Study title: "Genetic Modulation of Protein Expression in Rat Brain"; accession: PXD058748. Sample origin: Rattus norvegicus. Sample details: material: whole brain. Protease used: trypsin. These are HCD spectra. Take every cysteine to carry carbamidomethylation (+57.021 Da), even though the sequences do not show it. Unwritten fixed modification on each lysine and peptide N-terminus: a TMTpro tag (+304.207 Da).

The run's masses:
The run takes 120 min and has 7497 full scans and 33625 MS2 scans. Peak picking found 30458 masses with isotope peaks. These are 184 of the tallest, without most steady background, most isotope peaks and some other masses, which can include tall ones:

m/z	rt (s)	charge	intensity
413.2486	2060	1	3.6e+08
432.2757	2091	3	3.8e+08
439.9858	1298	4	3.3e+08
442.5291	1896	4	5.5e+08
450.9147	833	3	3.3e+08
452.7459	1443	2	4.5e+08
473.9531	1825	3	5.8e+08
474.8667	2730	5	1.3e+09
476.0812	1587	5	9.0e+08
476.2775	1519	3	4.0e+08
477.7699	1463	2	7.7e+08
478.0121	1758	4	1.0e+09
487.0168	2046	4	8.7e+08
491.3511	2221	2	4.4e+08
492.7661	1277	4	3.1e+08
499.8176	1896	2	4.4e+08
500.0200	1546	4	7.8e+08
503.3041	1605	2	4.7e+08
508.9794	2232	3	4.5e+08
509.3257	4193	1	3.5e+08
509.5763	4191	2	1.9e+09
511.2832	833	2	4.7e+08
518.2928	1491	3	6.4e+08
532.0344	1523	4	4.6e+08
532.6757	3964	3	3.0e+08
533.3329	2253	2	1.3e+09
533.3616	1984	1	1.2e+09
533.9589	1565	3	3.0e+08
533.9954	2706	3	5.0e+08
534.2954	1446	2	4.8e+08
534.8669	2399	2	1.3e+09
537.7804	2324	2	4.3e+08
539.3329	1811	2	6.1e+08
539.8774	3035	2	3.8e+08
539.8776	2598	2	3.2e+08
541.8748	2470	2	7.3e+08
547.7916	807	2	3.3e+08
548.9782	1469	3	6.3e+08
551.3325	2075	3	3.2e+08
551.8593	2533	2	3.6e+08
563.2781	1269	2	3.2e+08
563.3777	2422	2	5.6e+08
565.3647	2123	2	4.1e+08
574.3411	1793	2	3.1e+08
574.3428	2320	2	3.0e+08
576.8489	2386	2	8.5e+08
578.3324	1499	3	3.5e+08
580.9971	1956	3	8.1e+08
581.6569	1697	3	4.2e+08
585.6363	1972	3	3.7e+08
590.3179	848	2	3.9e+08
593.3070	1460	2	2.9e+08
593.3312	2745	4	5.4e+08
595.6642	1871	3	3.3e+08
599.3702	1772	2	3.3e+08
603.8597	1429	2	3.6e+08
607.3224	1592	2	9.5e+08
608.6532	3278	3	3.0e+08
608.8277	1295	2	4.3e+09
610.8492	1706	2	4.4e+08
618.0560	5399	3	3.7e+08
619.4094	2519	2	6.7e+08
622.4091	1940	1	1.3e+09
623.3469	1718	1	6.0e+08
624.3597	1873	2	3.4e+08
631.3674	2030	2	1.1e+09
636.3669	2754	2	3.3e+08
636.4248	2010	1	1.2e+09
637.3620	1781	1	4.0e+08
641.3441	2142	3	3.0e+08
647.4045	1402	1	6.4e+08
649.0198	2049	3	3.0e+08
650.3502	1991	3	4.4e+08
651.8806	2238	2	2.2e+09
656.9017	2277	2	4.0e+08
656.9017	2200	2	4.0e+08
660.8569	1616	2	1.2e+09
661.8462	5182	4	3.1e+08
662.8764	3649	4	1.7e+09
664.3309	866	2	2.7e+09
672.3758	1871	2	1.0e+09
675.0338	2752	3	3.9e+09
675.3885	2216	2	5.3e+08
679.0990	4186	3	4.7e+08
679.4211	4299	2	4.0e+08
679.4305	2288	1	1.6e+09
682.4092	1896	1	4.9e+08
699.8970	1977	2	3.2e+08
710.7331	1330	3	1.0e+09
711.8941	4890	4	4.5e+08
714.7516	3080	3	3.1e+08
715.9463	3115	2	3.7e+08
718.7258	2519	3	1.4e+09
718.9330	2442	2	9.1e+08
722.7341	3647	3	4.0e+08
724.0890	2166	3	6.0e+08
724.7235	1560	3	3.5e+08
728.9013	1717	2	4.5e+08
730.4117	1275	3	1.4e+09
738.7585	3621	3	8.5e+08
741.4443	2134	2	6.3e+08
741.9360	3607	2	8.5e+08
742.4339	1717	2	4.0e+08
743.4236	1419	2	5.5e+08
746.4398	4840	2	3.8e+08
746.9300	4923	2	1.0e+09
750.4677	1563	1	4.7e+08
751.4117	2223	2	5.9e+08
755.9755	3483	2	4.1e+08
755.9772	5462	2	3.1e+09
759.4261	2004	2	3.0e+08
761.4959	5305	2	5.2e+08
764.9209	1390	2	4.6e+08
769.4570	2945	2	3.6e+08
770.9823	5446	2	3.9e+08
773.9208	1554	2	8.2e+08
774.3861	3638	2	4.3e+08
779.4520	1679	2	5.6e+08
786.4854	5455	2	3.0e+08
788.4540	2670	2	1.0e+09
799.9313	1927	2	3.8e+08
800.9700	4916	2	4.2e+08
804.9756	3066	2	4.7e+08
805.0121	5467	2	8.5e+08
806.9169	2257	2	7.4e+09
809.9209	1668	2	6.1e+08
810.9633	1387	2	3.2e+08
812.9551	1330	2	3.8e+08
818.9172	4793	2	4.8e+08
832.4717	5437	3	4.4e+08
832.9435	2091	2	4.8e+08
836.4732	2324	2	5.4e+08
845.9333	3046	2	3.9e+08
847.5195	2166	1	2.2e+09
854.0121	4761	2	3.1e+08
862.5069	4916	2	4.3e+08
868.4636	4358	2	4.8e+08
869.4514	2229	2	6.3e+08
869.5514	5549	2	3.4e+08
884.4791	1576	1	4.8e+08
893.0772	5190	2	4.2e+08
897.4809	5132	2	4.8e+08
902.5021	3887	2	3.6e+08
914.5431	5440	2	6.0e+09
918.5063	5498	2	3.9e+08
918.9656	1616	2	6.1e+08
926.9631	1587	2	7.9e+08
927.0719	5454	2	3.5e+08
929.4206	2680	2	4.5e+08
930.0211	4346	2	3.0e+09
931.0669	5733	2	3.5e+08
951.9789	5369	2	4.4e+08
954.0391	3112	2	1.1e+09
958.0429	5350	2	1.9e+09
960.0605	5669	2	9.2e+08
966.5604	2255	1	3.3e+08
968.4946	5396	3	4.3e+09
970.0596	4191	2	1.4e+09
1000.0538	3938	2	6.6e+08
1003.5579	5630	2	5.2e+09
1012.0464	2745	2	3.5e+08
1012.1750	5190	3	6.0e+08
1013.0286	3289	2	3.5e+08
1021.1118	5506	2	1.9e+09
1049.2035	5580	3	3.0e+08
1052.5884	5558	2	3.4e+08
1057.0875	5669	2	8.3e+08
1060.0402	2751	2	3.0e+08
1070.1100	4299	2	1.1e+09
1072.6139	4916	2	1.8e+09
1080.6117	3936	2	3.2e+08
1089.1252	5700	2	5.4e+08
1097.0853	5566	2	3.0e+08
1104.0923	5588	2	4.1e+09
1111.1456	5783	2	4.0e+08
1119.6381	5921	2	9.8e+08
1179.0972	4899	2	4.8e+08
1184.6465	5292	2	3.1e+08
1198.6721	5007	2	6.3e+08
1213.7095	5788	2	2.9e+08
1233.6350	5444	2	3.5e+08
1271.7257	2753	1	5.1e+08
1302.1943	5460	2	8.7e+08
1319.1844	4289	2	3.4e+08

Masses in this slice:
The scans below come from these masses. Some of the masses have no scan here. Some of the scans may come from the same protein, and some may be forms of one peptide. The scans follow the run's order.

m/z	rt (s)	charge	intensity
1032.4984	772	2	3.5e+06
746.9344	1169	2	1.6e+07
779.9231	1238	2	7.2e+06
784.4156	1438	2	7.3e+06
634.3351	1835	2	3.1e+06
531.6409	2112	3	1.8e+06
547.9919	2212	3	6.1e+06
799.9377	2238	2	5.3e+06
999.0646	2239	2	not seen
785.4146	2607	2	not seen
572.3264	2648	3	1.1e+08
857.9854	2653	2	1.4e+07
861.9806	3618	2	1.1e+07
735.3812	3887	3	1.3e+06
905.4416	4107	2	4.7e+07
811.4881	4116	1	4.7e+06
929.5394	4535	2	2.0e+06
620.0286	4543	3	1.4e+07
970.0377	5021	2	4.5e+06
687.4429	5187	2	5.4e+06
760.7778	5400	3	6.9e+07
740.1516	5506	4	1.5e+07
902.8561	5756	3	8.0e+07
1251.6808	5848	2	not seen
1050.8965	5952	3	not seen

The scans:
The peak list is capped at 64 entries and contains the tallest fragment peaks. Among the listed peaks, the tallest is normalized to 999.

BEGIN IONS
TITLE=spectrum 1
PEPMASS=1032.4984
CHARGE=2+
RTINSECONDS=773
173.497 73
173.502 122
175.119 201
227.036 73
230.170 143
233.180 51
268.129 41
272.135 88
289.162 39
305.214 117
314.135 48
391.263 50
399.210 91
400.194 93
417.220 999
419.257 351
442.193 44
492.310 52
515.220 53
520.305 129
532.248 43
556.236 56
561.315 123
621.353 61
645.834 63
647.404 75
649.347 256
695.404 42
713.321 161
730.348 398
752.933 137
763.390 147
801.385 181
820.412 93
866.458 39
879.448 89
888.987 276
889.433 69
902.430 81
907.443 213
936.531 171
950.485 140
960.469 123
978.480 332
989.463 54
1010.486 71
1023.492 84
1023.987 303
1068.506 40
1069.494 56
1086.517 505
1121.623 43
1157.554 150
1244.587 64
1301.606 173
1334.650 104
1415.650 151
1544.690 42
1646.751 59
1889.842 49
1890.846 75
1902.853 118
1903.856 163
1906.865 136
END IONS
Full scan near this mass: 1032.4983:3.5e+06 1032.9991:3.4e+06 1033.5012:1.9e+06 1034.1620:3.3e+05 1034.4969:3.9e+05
ID: NTENGSAPSTAPTDQNR
Posterior probability: 99%
Alternatives: none in contention
Matched peaks: 175.12 y1+ | 272.14 y2-NH3+ | 289.16 y2+ | 305.21 intact tag | 314.14 internal-PTD | 391.26 a1+ | 399.21 y3-H2O+ | 400.19 y3-NH3+ | 417.22 y3+ | 419.26 b1+ | 442.19 internal-PTDQ | 492.31 a2+ | 515.22 y4-NH3+ | 520.31 b2+ | 532.25 y4+ | 556.24 internal-PTDQN | 621.35 a3+ | 649.35 b3+ | 713.32 y6-NH3+ | 730.35 y6+ | 763.39 b4+ | 801.39 y7+ | 820.41 b5+ | 879.45 a6+ | 889.43 b6-H2O+ | 902.43 y8+ | 907.44 b6+ | 950.49 a7+ | 960.47 b7-H2O+ | 978.48 b7+ | 989.46 y9+ | 1023.49 prec-H2O++ | 1023.99 prec-NH3++ | 1068.51 y10-H2O+ | 1069.49 y10-NH3+ | 1086.52 y10+ | 1157.55 y11+ | 1244.59 y12+ | 1301.61 y13+ | 1334.65 b11+ | 1415.65 y14+ | 1544.69 y15+

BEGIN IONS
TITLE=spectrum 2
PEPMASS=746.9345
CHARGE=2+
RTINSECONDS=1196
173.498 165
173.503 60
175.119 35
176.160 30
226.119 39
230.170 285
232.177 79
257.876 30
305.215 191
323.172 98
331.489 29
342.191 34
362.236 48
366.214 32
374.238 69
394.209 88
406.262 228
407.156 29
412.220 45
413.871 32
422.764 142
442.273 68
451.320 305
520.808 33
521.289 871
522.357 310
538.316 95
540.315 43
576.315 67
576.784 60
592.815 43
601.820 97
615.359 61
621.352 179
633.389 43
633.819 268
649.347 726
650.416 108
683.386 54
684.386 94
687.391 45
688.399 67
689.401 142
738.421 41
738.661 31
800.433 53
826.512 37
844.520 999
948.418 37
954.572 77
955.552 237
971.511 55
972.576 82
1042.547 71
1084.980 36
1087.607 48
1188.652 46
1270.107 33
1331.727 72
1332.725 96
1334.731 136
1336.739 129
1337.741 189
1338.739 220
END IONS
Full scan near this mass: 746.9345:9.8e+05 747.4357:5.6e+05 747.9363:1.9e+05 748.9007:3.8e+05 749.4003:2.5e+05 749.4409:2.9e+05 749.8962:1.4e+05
ID: TDQPPQAK
Posterior probability: 99%
Alternatives: none in contention
Matched peaks: 226.12 internal-QP | 305.22 intact tag | 323.17 internal-QPP | 374.24 y4++ | 394.21 internal-PPQA | 406.26 b1+ | 422.76 y5++ | 451.32 y1+ | 521.29 b2+ | 522.36 y2+ | 621.35 a3+ | 633.39 y3-NH3+ | 649.35 b3+ | 650.42 y3+ | 738.42 prec-NH3++ | 844.52 y5+ | 955.55 y6-NH3+ | 971.51 b6+ | 972.58 y6+ | 1042.55 b7+ | 1087.61 y7+

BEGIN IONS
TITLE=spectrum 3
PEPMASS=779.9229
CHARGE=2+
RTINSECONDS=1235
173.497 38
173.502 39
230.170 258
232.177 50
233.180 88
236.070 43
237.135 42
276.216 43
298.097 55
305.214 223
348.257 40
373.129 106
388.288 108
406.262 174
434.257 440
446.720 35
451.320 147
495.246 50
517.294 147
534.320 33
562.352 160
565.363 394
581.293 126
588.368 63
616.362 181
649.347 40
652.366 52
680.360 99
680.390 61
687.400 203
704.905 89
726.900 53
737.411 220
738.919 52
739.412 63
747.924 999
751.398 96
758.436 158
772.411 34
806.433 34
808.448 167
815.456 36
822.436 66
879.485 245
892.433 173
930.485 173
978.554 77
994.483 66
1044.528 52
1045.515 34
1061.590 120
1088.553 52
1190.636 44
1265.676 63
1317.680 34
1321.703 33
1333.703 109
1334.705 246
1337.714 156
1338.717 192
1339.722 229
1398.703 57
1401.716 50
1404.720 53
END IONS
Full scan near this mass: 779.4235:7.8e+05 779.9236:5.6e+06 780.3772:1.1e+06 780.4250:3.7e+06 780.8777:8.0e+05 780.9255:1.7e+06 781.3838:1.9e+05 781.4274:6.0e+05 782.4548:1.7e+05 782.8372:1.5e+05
ID: EM(+15.99)VAAGDNK
Posterior probability: 99%
Alternatives: none in contention
Matched peaks: 305.21 intact tag | 406.26 a1+ | 434.26 b1+ | 451.32 y1+ | 517.29 b2-CH4SO+ | 565.36 y2+ | 581.29 b2+ | 616.36 b3-CH4SO+ | 652.37 a3+ | 680.36 b3+ | 680.39 y3+ | 687.40 b4-CH4SO+ | 737.41 y4+ | 747.92 prec-CH4SO++ | 751.40 b4+ | 758.44 b5-CH4SO+ | 808.45 y5+ | 815.46 b6-CH4SO+ | 822.44 b5+ | 879.49 y6+ | 930.49 b7-CH4SO+ | 978.55 y7+ | 994.48 b7+ | 1044.53 b8-CH4SO+ | 1061.59 y8-CH4SO+

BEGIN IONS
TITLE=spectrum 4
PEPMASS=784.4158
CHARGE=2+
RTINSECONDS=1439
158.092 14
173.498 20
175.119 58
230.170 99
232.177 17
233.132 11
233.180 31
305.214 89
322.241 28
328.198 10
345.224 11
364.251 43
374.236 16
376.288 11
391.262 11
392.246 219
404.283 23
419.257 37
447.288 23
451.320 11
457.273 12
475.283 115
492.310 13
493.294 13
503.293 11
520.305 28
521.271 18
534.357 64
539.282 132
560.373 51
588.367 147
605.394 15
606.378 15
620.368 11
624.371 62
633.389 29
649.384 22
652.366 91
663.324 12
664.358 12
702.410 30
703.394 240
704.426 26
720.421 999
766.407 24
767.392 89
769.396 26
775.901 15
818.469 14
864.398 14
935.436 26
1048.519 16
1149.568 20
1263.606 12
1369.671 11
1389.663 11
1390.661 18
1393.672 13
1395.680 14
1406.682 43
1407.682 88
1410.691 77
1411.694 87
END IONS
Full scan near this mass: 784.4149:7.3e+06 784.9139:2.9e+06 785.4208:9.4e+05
ID: NTLANSCGTGIR
Posterior probability: 90%
Alternatives: none in contention
Matched peaks: 158.09 y1-NH3+ | 175.12 y1+ | 305.21 intact tag | 328.20 y3-NH3+ | 345.22 y3+ | 391.26 a1+ | 419.26 b1+ | 492.31 a2+ | 503.29 y5+ | 520.31 b2+ | 605.39 a3+ | 633.39 b3+ | 663.32 y6+ | 704.43 b4+ | 775.90 prec-NH3++ | 818.47 b5+ | 864.40 y8+ | 935.44 y9+ | 1048.52 y10+ | 1149.57 y11+ | 1263.61 b10-NH3+

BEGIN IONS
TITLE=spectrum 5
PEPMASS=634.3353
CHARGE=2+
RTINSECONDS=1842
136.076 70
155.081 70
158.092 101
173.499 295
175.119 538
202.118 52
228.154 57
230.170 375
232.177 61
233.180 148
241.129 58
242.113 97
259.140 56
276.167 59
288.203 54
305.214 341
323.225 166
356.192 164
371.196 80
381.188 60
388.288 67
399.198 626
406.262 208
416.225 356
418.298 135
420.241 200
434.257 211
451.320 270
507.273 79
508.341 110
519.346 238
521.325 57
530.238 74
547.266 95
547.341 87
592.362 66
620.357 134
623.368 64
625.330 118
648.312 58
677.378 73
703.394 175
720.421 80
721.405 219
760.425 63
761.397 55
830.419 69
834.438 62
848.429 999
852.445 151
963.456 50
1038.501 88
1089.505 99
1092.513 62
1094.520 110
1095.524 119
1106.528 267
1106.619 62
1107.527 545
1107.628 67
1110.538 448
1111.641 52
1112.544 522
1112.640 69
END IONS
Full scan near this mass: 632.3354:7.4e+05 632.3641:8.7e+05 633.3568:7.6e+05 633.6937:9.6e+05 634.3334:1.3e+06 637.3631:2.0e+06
ID: DSLTMPGSR
Posterior probability: 99%
Alternatives: none in contention
Matched peaks: 158.09 y1-NH3+ | 175.12 y1+ | 242.11 internal-PGS | 305.21 intact tag | 399.20 y4-NH3+ | 416.23 y4+ | 420.24 b1+ | 507.27 b2+ | 530.24 y5-NH3+ | 547.27 y5+ | 592.36 a3+ | 620.36 b3+ | 625.33 prec-H2O++ | 648.31 y6+ | 703.39 b4-H2O+ | 721.41 b4+ | 761.40 y7+ | 830.42 y8-H2O+ | 834.44 b5-H2O+ | 848.43 y8+ | 852.45 b5+

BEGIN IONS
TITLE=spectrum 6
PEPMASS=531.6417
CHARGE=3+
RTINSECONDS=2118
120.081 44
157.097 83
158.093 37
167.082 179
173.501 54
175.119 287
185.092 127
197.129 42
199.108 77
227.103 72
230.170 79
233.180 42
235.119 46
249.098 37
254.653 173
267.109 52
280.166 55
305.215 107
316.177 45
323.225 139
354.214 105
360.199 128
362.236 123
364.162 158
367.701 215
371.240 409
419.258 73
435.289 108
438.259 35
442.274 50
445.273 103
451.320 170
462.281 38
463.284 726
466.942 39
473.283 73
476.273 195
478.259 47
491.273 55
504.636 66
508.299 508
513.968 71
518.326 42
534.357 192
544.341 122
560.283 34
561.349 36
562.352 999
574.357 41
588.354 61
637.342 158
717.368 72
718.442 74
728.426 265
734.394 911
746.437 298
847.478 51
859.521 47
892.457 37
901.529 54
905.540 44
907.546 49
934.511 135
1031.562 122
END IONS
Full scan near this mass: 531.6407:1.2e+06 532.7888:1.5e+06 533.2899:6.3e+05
ID: GTVPSLPEHPVR
Posterior probability: 99%
Alternatives: none in contention
Matched peaks: 157.10 internal-PS-CO | 158.09 y1-NH3+ | 167.08 internal-PS-H2O | 175.12 y1+ | 185.09 internal-PS | 197.13 internal-VP | 199.11 internal-PE-CO | 227.10 internal-PE | 235.12 internal-HP | 249.10 internal-EH-H2O | 254.65 y4++ | 267.11 internal-EH | 305.22 intact tag | 354.21 y3-NH3+ | 362.24 b1+ | 364.16 internal-PEH | 367.70 y6++ | 371.24 y3+ | 435.29 a2+ | 445.27 b2-H2O+ | 463.28 b2+ | 491.27 y4-NH3+ | 508.30 y4+ | 534.36 a3+ | 544.34 b3-H2O+ | 560.28 internal-PEHPV | 562.35 b3+ | 637.34 y5+ | 717.37 y6-NH3+ | 718.44 a5+ | 728.43 b5-H2O+ | 734.39 y6+ | 746.44 b5+ | 847.48 y7+ | 859.52 b6+ | 934.51 y8+ | 1031.56 y9+

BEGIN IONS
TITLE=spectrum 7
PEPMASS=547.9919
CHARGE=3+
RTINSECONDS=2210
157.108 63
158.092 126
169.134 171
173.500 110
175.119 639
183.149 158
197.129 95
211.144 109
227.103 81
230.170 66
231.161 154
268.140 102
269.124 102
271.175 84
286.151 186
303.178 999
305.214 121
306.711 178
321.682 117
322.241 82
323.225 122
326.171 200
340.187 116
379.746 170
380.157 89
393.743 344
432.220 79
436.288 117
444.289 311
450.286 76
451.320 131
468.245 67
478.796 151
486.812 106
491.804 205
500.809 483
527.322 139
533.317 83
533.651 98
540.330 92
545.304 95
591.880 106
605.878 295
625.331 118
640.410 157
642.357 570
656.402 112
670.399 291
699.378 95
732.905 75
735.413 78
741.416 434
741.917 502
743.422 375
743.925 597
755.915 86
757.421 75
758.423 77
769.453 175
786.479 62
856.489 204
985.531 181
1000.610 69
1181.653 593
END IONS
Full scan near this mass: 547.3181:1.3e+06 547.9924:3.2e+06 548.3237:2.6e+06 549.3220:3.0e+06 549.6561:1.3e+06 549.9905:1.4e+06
ID: RPVEITPLEQR
Posterior probability: 99%
Alternatives: none in contention
Matched peaks: 157.11 y1-H2O+ | 158.09 y1-NH3+ | 169.13 internal-PV-CO | 175.12 y1+ | 183.15 internal-PL-CO | 197.13 internal-PV | 211.14 internal-PL | 231.16 b1++ | 271.18 b2-NH3++ | 286.15 y2-NH3+ | 303.18 y2+ | 305.21 intact tag | 321.68 y5++ | 326.17 internal-PVE | 340.19 internal-PLE | 393.74 b4++ | 432.22 y3+ | 450.29 b5++ | 468.25 internal-PLEQ | 491.80 b6-H2O++ | 500.81 b6++ | 540.33 b7-H2O++ | 545.30 y4+ | 605.88 b8++ | 625.33 y5-NH3+ | 640.41 b3-NH3+ | 642.36 y5+ | 670.40 b9++ | 769.45 b4-NH3+ | 786.48 b4+ | 856.49 y7+ | 985.53 y8+ | 1000.61 b6+ | 1181.65 y10+

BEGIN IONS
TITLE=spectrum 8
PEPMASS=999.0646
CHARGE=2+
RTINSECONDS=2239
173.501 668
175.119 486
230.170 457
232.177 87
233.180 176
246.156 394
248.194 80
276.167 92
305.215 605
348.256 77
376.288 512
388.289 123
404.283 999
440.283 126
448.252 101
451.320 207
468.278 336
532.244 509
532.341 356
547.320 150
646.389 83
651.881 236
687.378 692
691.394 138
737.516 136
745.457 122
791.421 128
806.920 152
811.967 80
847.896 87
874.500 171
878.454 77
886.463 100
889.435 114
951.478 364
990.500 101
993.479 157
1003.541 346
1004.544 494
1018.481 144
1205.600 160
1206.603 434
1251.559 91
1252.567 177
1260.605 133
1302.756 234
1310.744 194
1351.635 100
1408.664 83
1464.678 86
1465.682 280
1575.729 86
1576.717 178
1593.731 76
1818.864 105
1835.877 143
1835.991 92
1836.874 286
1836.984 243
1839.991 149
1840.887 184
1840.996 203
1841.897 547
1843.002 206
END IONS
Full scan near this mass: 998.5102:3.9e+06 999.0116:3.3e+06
ID: KLEESDALQEAR
Posterior probability: 99%
Alternatives: none in contention
Matched peaks: 175.12 y1+ | 246.16 y2+ | 305.22 intact tag | 687.38 y6+ | 691.39 b7++ | 737.52 b1+ | 811.97 b9++ | 889.44 y8+ | 1018.48 y9+ | 1260.61 y11+ | 1310.74 b6+
Looks chimeric with: VQGSDSDEEVVVATTR, 2+, precursor 998.51. Ions: 276.17 y2+ | 448.25 y4+ | 532.34 b2+ | 547.32 y5+ | 646.39 y6+ | 745.46 y7+ | 791.42 b5+ | 874.50 y8+ | 878.45 b6+ | 993.48 b7+ | 1003.54 y9+ | 1205.60 y11+ | 1251.56 b9+ | 1464.68 y14+

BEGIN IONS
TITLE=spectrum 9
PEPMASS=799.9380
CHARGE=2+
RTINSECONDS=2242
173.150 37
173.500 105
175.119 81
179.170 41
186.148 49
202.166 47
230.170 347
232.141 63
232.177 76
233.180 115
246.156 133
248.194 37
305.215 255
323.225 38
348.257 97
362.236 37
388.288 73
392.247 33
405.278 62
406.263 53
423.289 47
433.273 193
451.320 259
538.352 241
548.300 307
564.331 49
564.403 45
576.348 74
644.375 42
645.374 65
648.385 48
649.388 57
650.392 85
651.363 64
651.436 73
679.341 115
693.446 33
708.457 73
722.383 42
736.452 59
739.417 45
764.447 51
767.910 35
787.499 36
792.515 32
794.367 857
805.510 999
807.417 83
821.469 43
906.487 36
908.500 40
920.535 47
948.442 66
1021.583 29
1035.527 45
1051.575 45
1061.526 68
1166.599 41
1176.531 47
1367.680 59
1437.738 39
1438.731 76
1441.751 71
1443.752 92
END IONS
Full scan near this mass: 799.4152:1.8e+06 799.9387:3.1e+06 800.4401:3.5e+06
ID: QDMDPGLSK
Posterior probability: 99%
Alternatives: none in contention
Matched peaks: 305.22 intact tag | 405.28 a1+ | 433.27 b1+ | 451.32 y1+ | 538.35 y2+ | 548.30 b2+ | 651.44 y3+ | 679.34 b3+ | 708.46 y4+ | 787.50 y5-H2O+ | 794.37 b4+ | 805.51 y5+ | 920.54 y6+ | 948.44 b6+ | 1051.58 y7+ | 1061.53 b7+ | 1166.60 y8+

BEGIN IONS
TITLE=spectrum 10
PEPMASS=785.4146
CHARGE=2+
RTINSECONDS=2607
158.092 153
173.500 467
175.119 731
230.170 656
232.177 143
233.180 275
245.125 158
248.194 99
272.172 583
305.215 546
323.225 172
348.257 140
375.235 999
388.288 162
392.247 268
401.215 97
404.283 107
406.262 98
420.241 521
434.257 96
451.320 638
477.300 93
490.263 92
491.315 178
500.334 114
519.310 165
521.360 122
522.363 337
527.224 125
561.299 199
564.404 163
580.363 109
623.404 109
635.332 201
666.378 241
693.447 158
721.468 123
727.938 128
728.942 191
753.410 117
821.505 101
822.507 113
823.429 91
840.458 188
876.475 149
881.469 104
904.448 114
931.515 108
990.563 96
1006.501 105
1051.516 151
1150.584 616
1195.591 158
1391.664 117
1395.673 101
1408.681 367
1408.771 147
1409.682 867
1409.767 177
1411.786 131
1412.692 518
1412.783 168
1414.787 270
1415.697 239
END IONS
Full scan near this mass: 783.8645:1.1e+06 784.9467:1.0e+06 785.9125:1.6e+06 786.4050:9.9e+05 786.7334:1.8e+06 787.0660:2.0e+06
ID: DVFSQQADLSR
Posterior probability: 99%
Alternatives: none in contention
Matched peaks: 158.09 y1-NH3+ | 175.12 y1+ | 245.13 y2-NH3+ | 305.22 intact tag | 375.24 y3+ | 392.25 a1+ | 420.24 b1+ | 490.26 y4+ | 491.32 a2+ | 519.31 b2+ | 561.30 y5+ | 666.38 b3+ | 753.41 b4+ | 881.47 b5+ | 904.45 y8+ | 1051.52 y9+ | 1150.58 y10+ | 1195.59 b8+

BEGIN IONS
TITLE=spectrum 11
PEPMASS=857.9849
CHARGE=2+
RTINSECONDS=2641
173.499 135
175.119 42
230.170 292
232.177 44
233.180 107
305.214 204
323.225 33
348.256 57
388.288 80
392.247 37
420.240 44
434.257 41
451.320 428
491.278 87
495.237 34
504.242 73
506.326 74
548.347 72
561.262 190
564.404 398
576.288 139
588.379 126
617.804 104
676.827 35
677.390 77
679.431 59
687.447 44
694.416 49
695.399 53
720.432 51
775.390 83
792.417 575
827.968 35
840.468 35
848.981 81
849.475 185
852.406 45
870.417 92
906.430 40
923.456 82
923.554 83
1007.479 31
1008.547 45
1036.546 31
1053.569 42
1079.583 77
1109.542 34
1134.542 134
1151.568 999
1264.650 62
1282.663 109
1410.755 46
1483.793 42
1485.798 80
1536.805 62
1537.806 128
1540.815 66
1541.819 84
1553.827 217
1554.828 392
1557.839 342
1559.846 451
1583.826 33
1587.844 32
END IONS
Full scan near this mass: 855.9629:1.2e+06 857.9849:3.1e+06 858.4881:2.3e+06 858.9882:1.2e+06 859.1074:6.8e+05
ID: SREDMIDIK
Posterior probability: 99%
Alternatives: none in contention
Matched peaks: 305.21 intact tag | 392.25 b1+ | 451.32 y1+ | 548.35 b2+ | 564.40 y2+ | 576.29 b7++ | 677.39 b3+ | 679.43 y3+ | 775.39 b4-NH3+ | 792.42 b4+ | 848.98 prec-H2O++ | 849.48 prec-NH3++ | 906.43 b5-NH3+ | 923.46 b5+ | 923.55 y5+ | 1008.55 a6+ | 1036.55 b6+ | 1134.54 b7-NH3+ | 1151.57 b7+ | 1264.65 b8+

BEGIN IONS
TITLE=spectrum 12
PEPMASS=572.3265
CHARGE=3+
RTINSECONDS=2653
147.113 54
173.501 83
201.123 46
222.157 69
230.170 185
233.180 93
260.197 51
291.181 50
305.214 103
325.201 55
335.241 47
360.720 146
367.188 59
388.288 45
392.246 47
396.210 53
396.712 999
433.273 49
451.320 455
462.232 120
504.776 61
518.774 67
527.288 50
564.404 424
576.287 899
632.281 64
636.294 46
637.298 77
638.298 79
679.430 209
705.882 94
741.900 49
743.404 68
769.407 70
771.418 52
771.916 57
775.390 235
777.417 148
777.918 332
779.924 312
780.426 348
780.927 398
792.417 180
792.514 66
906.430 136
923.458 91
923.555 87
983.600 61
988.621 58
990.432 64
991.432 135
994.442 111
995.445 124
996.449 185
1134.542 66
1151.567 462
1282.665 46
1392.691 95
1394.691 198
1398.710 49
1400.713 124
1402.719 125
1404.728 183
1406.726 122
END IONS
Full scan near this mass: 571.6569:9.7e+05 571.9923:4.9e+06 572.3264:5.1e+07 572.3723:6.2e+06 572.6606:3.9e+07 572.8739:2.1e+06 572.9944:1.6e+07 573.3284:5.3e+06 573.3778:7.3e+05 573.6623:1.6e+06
Same neutral mass as scan 11, in a different charge state and at about the same time. Recurring here: scan 11's b4+, b5+, b7+, b7++, y1+, y2+, y3+ and y5+.
ID: SREDMIDIK
Posterior probability: 99%
Alternatives: none in contention
Matched peaks: 305.21 intact tag | 392.25 b1+ | 396.71 b4++ | 451.32 y1+ | 462.23 b5++ | 518.77 b6++ | 564.40 y2+ | 576.29 b7++ | 679.43 y3+ | 775.39 b4-NH3+ | 792.42 b4+ | 792.51 y4+ | 906.43 b5-NH3+ | 923.46 b5+ | 923.56 y5+ | 1134.54 b7-NH3+ | 1151.57 b7+

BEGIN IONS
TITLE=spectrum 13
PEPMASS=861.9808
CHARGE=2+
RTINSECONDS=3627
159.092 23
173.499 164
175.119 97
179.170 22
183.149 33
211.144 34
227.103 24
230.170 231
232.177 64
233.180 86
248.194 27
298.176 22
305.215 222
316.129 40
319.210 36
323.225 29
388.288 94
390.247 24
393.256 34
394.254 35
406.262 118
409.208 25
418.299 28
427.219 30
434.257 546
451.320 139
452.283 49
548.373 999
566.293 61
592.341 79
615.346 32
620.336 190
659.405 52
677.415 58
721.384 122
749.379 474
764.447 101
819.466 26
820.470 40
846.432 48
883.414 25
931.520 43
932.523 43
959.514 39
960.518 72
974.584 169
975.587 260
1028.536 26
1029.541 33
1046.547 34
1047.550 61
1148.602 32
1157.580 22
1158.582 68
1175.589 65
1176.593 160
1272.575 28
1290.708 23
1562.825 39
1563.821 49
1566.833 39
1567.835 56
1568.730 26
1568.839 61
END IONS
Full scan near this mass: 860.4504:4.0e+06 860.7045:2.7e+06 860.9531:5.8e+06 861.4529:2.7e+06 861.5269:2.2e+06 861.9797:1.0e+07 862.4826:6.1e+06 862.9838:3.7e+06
ID: EWEPLSEPK
Posterior probability: 99%
Alternatives: none in contention
Matched peaks: 159.09 imm. W | 183.15 internal-PL-CO | 211.14 internal-PL | 227.10 internal-EP | 298.18 internal-PLS | 305.22 intact tag | 316.13 internal-WE | 406.26 a1+ | 427.22 internal-EPLS | 434.26 b1+ | 451.32 y1+ | 548.37 y2+ | 592.34 a2+ | 620.34 b2+ | 659.41 y3-H2O+ | 677.42 y3+ | 721.38 a3+ | 749.38 b3+ | 764.45 y4+ | 846.43 b4+ | 931.52 a5+ | 932.52 a5+ isotope | 959.51 b5+ | 974.58 y6+ | 1028.54 b6-H2O+ | 1029.54 b6-H2O+ isotope | 1046.55 b6+ | 1157.58 b7-H2O+ | 1175.59 b7+

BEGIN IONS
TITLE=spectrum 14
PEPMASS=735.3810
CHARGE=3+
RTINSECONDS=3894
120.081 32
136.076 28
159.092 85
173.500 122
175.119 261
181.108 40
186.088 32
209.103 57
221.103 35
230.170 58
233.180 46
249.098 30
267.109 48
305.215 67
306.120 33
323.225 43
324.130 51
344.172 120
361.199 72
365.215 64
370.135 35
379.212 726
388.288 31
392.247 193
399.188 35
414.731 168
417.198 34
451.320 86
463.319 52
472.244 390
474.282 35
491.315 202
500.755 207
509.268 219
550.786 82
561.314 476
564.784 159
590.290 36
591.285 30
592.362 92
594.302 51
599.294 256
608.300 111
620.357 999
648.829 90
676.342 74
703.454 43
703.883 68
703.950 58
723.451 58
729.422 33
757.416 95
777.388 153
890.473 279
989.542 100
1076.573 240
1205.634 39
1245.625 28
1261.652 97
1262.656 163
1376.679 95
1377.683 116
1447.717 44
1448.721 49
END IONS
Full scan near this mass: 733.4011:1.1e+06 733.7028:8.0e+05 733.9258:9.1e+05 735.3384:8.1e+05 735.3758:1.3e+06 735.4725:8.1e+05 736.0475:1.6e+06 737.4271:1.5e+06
ID: SVEHADGQSVLTDSLWR
Posterior probability: 99%
Alternatives: none in contention
Matched peaks: 159.09 imm. W | 175.12 y1+ | 181.11 internal-HA-CO | 186.09 internal-GQ | 209.10 internal-HA | 249.10 internal-EH-H2O | 267.11 internal-EH | 305.22 intact tag | 324.13 internal-HAD | 344.17 y2-NH3+ | 361.20 y2+ | 379.21 b4++ | 392.25 b1+ | 414.73 b5++ | 417.20 internal-LTDS | 463.32 a2+ | 472.24 b6++ | 474.28 y3+ | 491.32 b2+ | 500.76 b7++ | 561.31 y4+ | 564.78 b8++ | 592.36 a3+ | 594.30 y10-NH3++ | 599.29 b9-H2O++ | 608.30 b9++ | 620.36 b3+ | 648.83 b10-H2O++ | 676.34 y5+ | 729.42 a4+ | 757.42 b4+ | 777.39 y6+ | 890.47 y7+ | 989.54 y8+ | 1076.57 y9+ | 1261.65 y11+ | 1376.68 y12+ | 1377.68 y12+ isotope | 1447.72 y13+ | 1448.72 y13+ isotope

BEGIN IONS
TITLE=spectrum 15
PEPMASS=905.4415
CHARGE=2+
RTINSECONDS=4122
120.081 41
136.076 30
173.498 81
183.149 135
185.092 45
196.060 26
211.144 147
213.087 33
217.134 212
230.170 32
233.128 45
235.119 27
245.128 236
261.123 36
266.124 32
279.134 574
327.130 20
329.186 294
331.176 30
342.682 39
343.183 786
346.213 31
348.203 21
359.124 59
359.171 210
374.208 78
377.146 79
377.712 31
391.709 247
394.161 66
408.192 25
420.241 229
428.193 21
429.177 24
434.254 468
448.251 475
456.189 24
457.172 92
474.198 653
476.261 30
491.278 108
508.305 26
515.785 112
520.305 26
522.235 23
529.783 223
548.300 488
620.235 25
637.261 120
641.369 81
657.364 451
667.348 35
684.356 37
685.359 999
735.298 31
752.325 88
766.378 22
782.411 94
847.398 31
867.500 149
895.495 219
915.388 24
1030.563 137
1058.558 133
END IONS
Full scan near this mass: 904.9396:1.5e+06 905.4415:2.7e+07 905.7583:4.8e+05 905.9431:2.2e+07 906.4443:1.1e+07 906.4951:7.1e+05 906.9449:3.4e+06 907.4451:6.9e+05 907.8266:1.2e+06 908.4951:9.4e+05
ID: DAGHPLYPFNDPY
Posterior probability: 99%
Alternatives: none in contention
Matched peaks: 120.08 imm. F | 136.08 imm. Y | 183.15 internal-PL-CO | 185.09 internal-DP-CO | 211.14 internal-PL | 213.09 internal-DP | 217.13 internal-PF-CO | 235.12 internal-HP | 245.13 internal-PF | 261.12 y2-H2O+ | 266.12 internal-AGH | 279.13 y2+ | 327.13 internal-NDP | 348.20 internal-HPL | 359.17 internal-PFN | 374.21 internal-PLY | 377.15 internal-FND | 394.16 y3+ | 408.19 internal-YPF | 420.24 b1+ | 448.25 b6++ | 474.20 internal-PFND | 491.28 b2+ | 520.31 a3+ | 522.24 internal-YPFN | 529.78 b7++ | 548.30 b3+ | 637.26 y5-H2O+ | 657.36 a4+ | 667.35 b4-H2O+ | 685.36 b4+ | 735.30 y6-NH3+ | 752.33 y6+ | 766.38 b11++ | 782.41 b5+ | 867.50 a6+ | 895.50 b6+ | 915.39 y7+ | 1030.56 a7+ | 1058.56 b7+

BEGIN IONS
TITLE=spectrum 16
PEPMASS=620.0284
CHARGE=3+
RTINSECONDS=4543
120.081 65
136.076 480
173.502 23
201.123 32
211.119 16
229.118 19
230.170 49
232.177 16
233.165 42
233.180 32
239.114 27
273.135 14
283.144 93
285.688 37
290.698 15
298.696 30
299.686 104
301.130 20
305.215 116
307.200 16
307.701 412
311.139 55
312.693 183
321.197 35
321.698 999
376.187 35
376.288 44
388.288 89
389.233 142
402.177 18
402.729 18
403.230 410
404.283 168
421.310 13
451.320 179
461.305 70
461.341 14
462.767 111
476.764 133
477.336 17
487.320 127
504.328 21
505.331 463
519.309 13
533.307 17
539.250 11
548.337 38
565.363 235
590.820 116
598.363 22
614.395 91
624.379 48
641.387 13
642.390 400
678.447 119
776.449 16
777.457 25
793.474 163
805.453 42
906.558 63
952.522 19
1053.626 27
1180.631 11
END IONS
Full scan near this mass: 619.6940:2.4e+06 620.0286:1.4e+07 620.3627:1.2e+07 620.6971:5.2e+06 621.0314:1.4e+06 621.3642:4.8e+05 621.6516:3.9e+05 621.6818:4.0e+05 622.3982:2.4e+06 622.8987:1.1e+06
ID: VTHYFIDLNK
Posterior probability: 99%
Alternatives: none in contention
Matched peaks: 120.08 imm. F | 136.08 imm. Y | 201.12 internal-ID-CO | 211.12 internal-TH-CO | 229.12 internal-ID | 239.11 internal-TH | 273.14 internal-HY-CO | 283.14 internal-YF-CO | 301.13 internal-HY | 305.22 intact tag | 311.14 internal-YF | 312.69 b3-H2O++ | 321.70 b3++ | 376.19 internal-FID | 376.29 a1+ | 402.18 internal-THY | 403.23 b4++ | 404.28 b1+ | 451.32 y1+ | 476.76 b5++ | 477.34 a2+ | 487.32 b2-H2O+ | 505.33 b2+ | 533.31 b6++ | 539.25 internal-YFID | 548.34 y2-NH3+ | 565.36 y2+ | 590.82 b7++ | 614.40 a3+ | 624.38 b3-H2O+ | 642.39 b3+ | 678.45 y3+ | 776.45 y4-NH3+ | 777.46 a4+ | 793.47 y4+ | 805.45 b4+ | 906.56 y5+ | 952.52 b5+ | 1053.63 y6+ | 1180.63 b7+

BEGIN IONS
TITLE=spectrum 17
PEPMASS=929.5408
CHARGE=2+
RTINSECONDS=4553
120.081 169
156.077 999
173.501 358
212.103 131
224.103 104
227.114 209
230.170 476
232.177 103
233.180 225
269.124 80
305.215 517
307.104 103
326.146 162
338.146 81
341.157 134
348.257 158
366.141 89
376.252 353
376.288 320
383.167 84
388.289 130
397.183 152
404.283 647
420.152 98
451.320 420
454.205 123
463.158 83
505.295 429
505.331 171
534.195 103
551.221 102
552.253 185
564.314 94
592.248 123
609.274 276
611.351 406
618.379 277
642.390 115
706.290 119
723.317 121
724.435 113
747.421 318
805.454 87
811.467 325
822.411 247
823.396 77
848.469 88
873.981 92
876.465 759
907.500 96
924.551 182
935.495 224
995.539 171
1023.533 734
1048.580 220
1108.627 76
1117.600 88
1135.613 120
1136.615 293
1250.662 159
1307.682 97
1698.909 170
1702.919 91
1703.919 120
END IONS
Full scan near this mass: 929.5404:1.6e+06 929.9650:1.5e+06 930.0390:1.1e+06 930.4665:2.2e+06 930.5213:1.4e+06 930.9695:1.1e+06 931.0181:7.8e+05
Same neutral mass as scan 16, at another charge and at about the same time. Shared peaks include that scan's b1+, b2+, b3+, b4+ and y1+.
ID: VTHYFIDLNK
Posterior probability: 90%
Alternatives: none in contention
Matched peaks: 120.08 imm. F | 305.22 intact tag | 376.29 a1+ | 404.28 b1+ | 451.32 y1+ | 505.33 b2+ | 642.39 b3+ | 805.45 b4+
Looks chimeric with: VCGSNLLSICK, 2+, precursor 930.02. Ions: 564.31 b2+ | 611.35 y2+ | 724.44 y3+ | 811.47 y4+ | 822.41 b5+ | 924.55 y5+ | 935.50 b6+ | 1048.58 b7+ | 1135.61 b8+

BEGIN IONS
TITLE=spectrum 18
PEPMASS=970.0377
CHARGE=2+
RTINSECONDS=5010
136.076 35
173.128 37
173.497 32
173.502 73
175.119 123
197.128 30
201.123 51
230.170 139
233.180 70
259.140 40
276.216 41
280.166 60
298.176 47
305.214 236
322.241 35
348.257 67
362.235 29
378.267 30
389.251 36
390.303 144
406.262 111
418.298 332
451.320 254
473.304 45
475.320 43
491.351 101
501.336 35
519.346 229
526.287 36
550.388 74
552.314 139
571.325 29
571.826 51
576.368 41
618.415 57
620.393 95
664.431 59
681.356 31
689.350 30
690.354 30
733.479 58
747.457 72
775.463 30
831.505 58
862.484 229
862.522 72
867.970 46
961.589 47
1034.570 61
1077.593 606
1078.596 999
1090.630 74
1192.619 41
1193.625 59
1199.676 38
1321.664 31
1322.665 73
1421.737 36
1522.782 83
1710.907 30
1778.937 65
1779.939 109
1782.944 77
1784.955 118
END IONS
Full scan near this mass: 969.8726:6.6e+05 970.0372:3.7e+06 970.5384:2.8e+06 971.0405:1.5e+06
ID: LTVEDPVTVEYITR
Posterior probability: 99%
Alternatives: none in contention
Matched peaks: 136.08 imm. Y | 175.12 y1+ | 259.14 y2-NH3+ | 280.17 internal-PVT-H2O | 298.18 internal-PVT | 305.21 intact tag | 389.25 y3+ | 390.30 a1+ | 418.30 b1+ | 491.35 a2+ | 501.34 b2-H2O+ | 519.35 b2+ | 526.29 internal-PVTVE | 552.31 y4+ | 618.42 b3+ | 681.36 y5+ | 689.35 internal-PVTVEY | 747.46 b4+ | 862.48 b5+ | 1077.59 y9+ | 1192.62 y10+ | 1193.63 y10+ isotope | 1321.66 y11+

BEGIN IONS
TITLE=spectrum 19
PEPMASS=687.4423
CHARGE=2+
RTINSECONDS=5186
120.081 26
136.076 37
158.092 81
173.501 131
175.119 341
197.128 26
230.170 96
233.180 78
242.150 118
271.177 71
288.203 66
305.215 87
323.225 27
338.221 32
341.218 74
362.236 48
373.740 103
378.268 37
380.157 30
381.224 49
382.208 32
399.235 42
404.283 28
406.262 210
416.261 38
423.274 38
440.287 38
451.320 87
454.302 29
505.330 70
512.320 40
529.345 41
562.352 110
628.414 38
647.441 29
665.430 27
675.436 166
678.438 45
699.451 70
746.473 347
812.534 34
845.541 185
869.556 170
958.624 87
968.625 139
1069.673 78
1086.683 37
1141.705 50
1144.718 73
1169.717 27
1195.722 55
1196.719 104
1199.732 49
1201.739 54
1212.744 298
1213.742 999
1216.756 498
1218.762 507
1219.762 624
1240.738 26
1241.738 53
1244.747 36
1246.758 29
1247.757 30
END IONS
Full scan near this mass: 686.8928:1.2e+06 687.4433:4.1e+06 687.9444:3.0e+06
ID: TVGLAVLQLR
Posterior probability: 99%
Alternatives: none in contention
Matched peaks: 158.09 y1-NH3+ | 175.12 y1+ | 242.15 internal-GLA | 271.18 y2-NH3+ | 288.20 y2+ | 305.22 intact tag | 341.22 internal-VLQ | 378.27 a1+ | 399.24 y3-NH3+ | 406.26 b1+ | 416.26 y3+ | 454.30 internal-VLQL | 505.33 b2+ | 512.32 y4-NH3+ | 529.35 y4+ | 562.35 b3+ | 628.41 y5+ | 647.44 a4+ | 675.44 b4+ | 678.44 prec-H2O++ | 699.45 y6+ | 746.47 b5+ | 812.53 y7+ | 845.54 b6+ | 869.56 y8+ | 958.62 b7+ | 968.63 y9+ | 1086.68 b8+

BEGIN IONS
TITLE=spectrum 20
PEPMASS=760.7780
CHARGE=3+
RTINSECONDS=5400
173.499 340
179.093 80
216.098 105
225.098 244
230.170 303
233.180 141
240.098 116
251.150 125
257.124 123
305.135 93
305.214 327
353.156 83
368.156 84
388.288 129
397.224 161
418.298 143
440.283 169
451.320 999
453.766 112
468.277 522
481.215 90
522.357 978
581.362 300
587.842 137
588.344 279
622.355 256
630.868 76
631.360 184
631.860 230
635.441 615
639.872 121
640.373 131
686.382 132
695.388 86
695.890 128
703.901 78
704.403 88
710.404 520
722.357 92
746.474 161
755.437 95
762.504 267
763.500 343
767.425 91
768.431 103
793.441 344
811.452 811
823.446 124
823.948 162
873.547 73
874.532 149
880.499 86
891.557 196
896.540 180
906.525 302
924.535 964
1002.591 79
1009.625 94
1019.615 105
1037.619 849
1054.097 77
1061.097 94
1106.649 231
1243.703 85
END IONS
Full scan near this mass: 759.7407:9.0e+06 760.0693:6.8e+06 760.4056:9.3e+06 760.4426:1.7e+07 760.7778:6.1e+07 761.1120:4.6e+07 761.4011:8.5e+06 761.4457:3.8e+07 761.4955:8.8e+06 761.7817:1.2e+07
ID: YLETLLHSQQQLAK
Posterior probability: 99%
Alternatives: none in contention
Matched peaks: 216.10 internal-SQ | 225.10 internal-HS | 251.15 internal-LH | 257.12 internal-QQ | 305.21 intact tag | 353.16 internal-HSQ | 440.28 a1+ | 451.32 y1+ | 468.28 b1+ | 481.22 internal-HSQQ | 522.36 y2+ | 581.36 b2+ | 587.84 b7++ | 622.36 y8++ | 631.36 b8++ | 631.86 b8++ isotope | 635.44 y3+ | 686.38 b9-H2O++ | 695.39 b9++ | 695.89 b9++ isotope | 710.40 b3+ | 746.47 y4-NH3+ | 763.50 y4+ | 793.44 b4-H2O+ | 811.45 b4+ | 823.45 b11++ | 823.95 b11++ isotope | 874.53 y5-NH3+ | 891.56 y5+ | 896.54 a5+ | 906.53 b5-H2O+ | 924.54 b5+ | 1002.59 y6-NH3+ | 1009.63 a6+ | 1019.62 y6+ | 1037.62 b6+ | 1106.65 y7+ | 1243.70 y8+

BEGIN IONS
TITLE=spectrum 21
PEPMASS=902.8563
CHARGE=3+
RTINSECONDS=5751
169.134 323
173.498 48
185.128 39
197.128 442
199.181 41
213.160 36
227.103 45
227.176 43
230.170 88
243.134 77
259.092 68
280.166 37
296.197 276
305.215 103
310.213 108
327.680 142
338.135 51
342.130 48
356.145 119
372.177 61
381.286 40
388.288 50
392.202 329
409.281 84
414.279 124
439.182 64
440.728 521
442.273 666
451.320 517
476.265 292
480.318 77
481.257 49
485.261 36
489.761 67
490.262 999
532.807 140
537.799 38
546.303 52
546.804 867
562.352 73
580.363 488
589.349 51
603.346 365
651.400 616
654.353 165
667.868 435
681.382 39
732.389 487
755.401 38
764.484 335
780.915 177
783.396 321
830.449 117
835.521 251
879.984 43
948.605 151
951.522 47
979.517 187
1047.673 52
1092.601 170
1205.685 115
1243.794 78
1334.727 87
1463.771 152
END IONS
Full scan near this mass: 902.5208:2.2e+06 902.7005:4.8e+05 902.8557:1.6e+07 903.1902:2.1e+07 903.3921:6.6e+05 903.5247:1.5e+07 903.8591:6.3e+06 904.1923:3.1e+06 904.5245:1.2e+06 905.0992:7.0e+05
ID: HPDEPVLLEEPVVLALAEK
Posterior probability: 99%
Alternatives: none in contention
Matched peaks: 169.13 internal-PV-CO | 185.13 internal-LA | 197.13 internal-PV | 199.18 internal-LL-CO | 213.16 internal-VL | 227.10 internal-EP | 227.18 internal-LL | 243.13 internal-LE | 259.09 internal-EE | 296.20 internal-PVV | 305.22 intact tag | 310.21 internal-PVL | 327.68 b3++ | 338.14 internal-EEP-H2O | 342.13 internal-PDE | 356.15 internal-EEP | 372.18 internal-LEE | 392.20 b4++ | 409.28 internal-PVVL | 414.28 a1+ | 439.18 internal-PDEP | 440.73 b5++ | 442.27 b1+ | 451.32 y1+ | 480.32 internal-PVVLA | 481.26 b6-H2O++ | 485.26 internal-LLEE | 490.26 b6++ | 537.80 b7-H2O++ | 546.80 b7++ | 562.35 y2-H2O+ | 580.36 y2+ | 603.35 b8++ | 651.40 y3+ | 654.35 b3+ | 667.87 b9++ | 681.38 internal-PVLLEE | 732.39 b10++ | 755.40 a4+ | 764.48 y4+ | 780.92 b11++ | 783.40 b4+ | 830.45 b12++ | 835.52 y5+ | 879.98 b13++ | 948.61 y6+ | 951.52 a6+ | 979.52 b6+ | 1047.67 y7+ | 1092.60 b7+ | 1205.69 b8+ | 1243.79 y9+ | 1334.73 b9+ | 1463.77 b10+

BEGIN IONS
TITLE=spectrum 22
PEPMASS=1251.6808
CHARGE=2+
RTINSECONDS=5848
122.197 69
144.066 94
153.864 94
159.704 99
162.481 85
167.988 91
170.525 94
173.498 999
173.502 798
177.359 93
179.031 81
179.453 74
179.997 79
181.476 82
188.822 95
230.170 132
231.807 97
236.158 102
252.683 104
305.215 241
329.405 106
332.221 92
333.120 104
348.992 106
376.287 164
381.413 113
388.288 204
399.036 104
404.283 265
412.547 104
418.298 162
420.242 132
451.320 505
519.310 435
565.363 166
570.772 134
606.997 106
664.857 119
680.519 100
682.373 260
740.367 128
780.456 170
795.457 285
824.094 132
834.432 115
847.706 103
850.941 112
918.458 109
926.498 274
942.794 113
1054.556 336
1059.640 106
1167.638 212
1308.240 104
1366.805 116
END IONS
ID: VDYLMQLPVAMEAATNK
Posterior probability: 99%
Alternatives: none in contention
Matched peaks: 305.22 intact tag | 376.29 a1+ | 404.28 b1+ | 451.32 y1+ | 519.31 b2+ | 565.36 y2+ | 682.37 b3+ | 795.46 b4+ | 926.50 b5+ | 1054.56 b6+ | 1167.64 b7+

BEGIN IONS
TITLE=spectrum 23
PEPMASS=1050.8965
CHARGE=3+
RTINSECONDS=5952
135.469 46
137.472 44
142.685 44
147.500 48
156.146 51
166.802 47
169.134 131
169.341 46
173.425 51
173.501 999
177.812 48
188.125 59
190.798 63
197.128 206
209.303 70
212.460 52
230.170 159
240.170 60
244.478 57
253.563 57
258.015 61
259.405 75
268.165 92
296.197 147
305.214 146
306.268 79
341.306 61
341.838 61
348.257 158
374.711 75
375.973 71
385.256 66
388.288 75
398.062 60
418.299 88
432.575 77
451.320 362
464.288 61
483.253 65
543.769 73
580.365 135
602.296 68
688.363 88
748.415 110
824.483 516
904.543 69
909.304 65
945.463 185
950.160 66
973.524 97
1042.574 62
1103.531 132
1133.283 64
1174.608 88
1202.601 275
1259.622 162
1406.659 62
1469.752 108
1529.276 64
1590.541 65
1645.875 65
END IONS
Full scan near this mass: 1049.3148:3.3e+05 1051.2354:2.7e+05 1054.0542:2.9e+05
ID: GYYEQTGVGPLPVVLFNGMPFEK
Posterior probability: 90%
Alternatives: none in contention
Matched peaks: 268.17 internal-GPL | 296.20 internal-PVV | 305.21 intact tag | 451.32 y1+ | 580.37 y2+ | 688.36 b3+ | 824.48 y4+ | 945.46 b5+ | 1103.53 b7+ | 1174.61 a8+ | 1202.60 b8+ | 1259.62 b9+ | 1469.75 b11+

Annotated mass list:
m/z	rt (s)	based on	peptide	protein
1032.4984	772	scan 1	NTENGSAPSTAPTDQNR	Rnf126
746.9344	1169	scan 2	TDQPPQAK	a variant or close relative of Hspa4
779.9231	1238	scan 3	EM(+15.99)VAAGDNK	Gls
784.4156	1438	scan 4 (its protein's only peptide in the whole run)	NTLANSCGTGIR	Nacc1 (or a close relative) (rests on one peptide)
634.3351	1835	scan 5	DSLTMPGSR	Mark2
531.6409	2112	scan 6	GTVPSLPEHPVR	Camsap3
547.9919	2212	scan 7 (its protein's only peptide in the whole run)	RPVEITPLEQR	Ccdc90b (rests on one peptide)
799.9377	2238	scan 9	QDMDPGLSK	Sorbs2
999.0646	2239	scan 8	KLEESDALQEAR	Timm44
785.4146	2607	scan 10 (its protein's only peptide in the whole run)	DVFSQQADLSR	Serpina3m (rests on one peptide)
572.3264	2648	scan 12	SREDMIDIK	Rab6a
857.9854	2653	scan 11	SREDMIDIK	Rab6a
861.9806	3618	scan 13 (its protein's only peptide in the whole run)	EWEPLSEPK	Camkk2 (rests on one peptide)
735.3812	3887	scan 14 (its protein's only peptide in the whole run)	SVEHADGQSVLTDSLWR	Snx4 (rests on one peptide)
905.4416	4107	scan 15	DAGHPLYPFNDPY	Akr1a1
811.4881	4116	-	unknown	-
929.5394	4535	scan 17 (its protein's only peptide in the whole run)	VTHYFIDLNK	Phyhip (rests on one peptide)
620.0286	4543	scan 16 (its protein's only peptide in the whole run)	VTHYFIDLNK	Phyhip (rests on one peptide)
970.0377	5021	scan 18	LTVEDPVTVEYITR	Psma8
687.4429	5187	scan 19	TVGLAVLQLR	Unc13a
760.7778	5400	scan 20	YLETLLHSQQQLAK	Snx1
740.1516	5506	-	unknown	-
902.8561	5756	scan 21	HPDEPVLLEEPVVLALAEK	Akr1a1
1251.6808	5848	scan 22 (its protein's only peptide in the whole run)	VDYLMQLPVAMEAATNK	Usp13 (rests on one peptide)
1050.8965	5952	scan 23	GYYEQTGVGPLPVVLFNGMPFEK	Uggt1

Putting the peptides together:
- Scans 15 and 21: 2 peptides of Aldo-keto reductase family 1 member A1 (Akr1a1, P51635). These scans cover residues 222-240 and 313-325 of its 325 residues.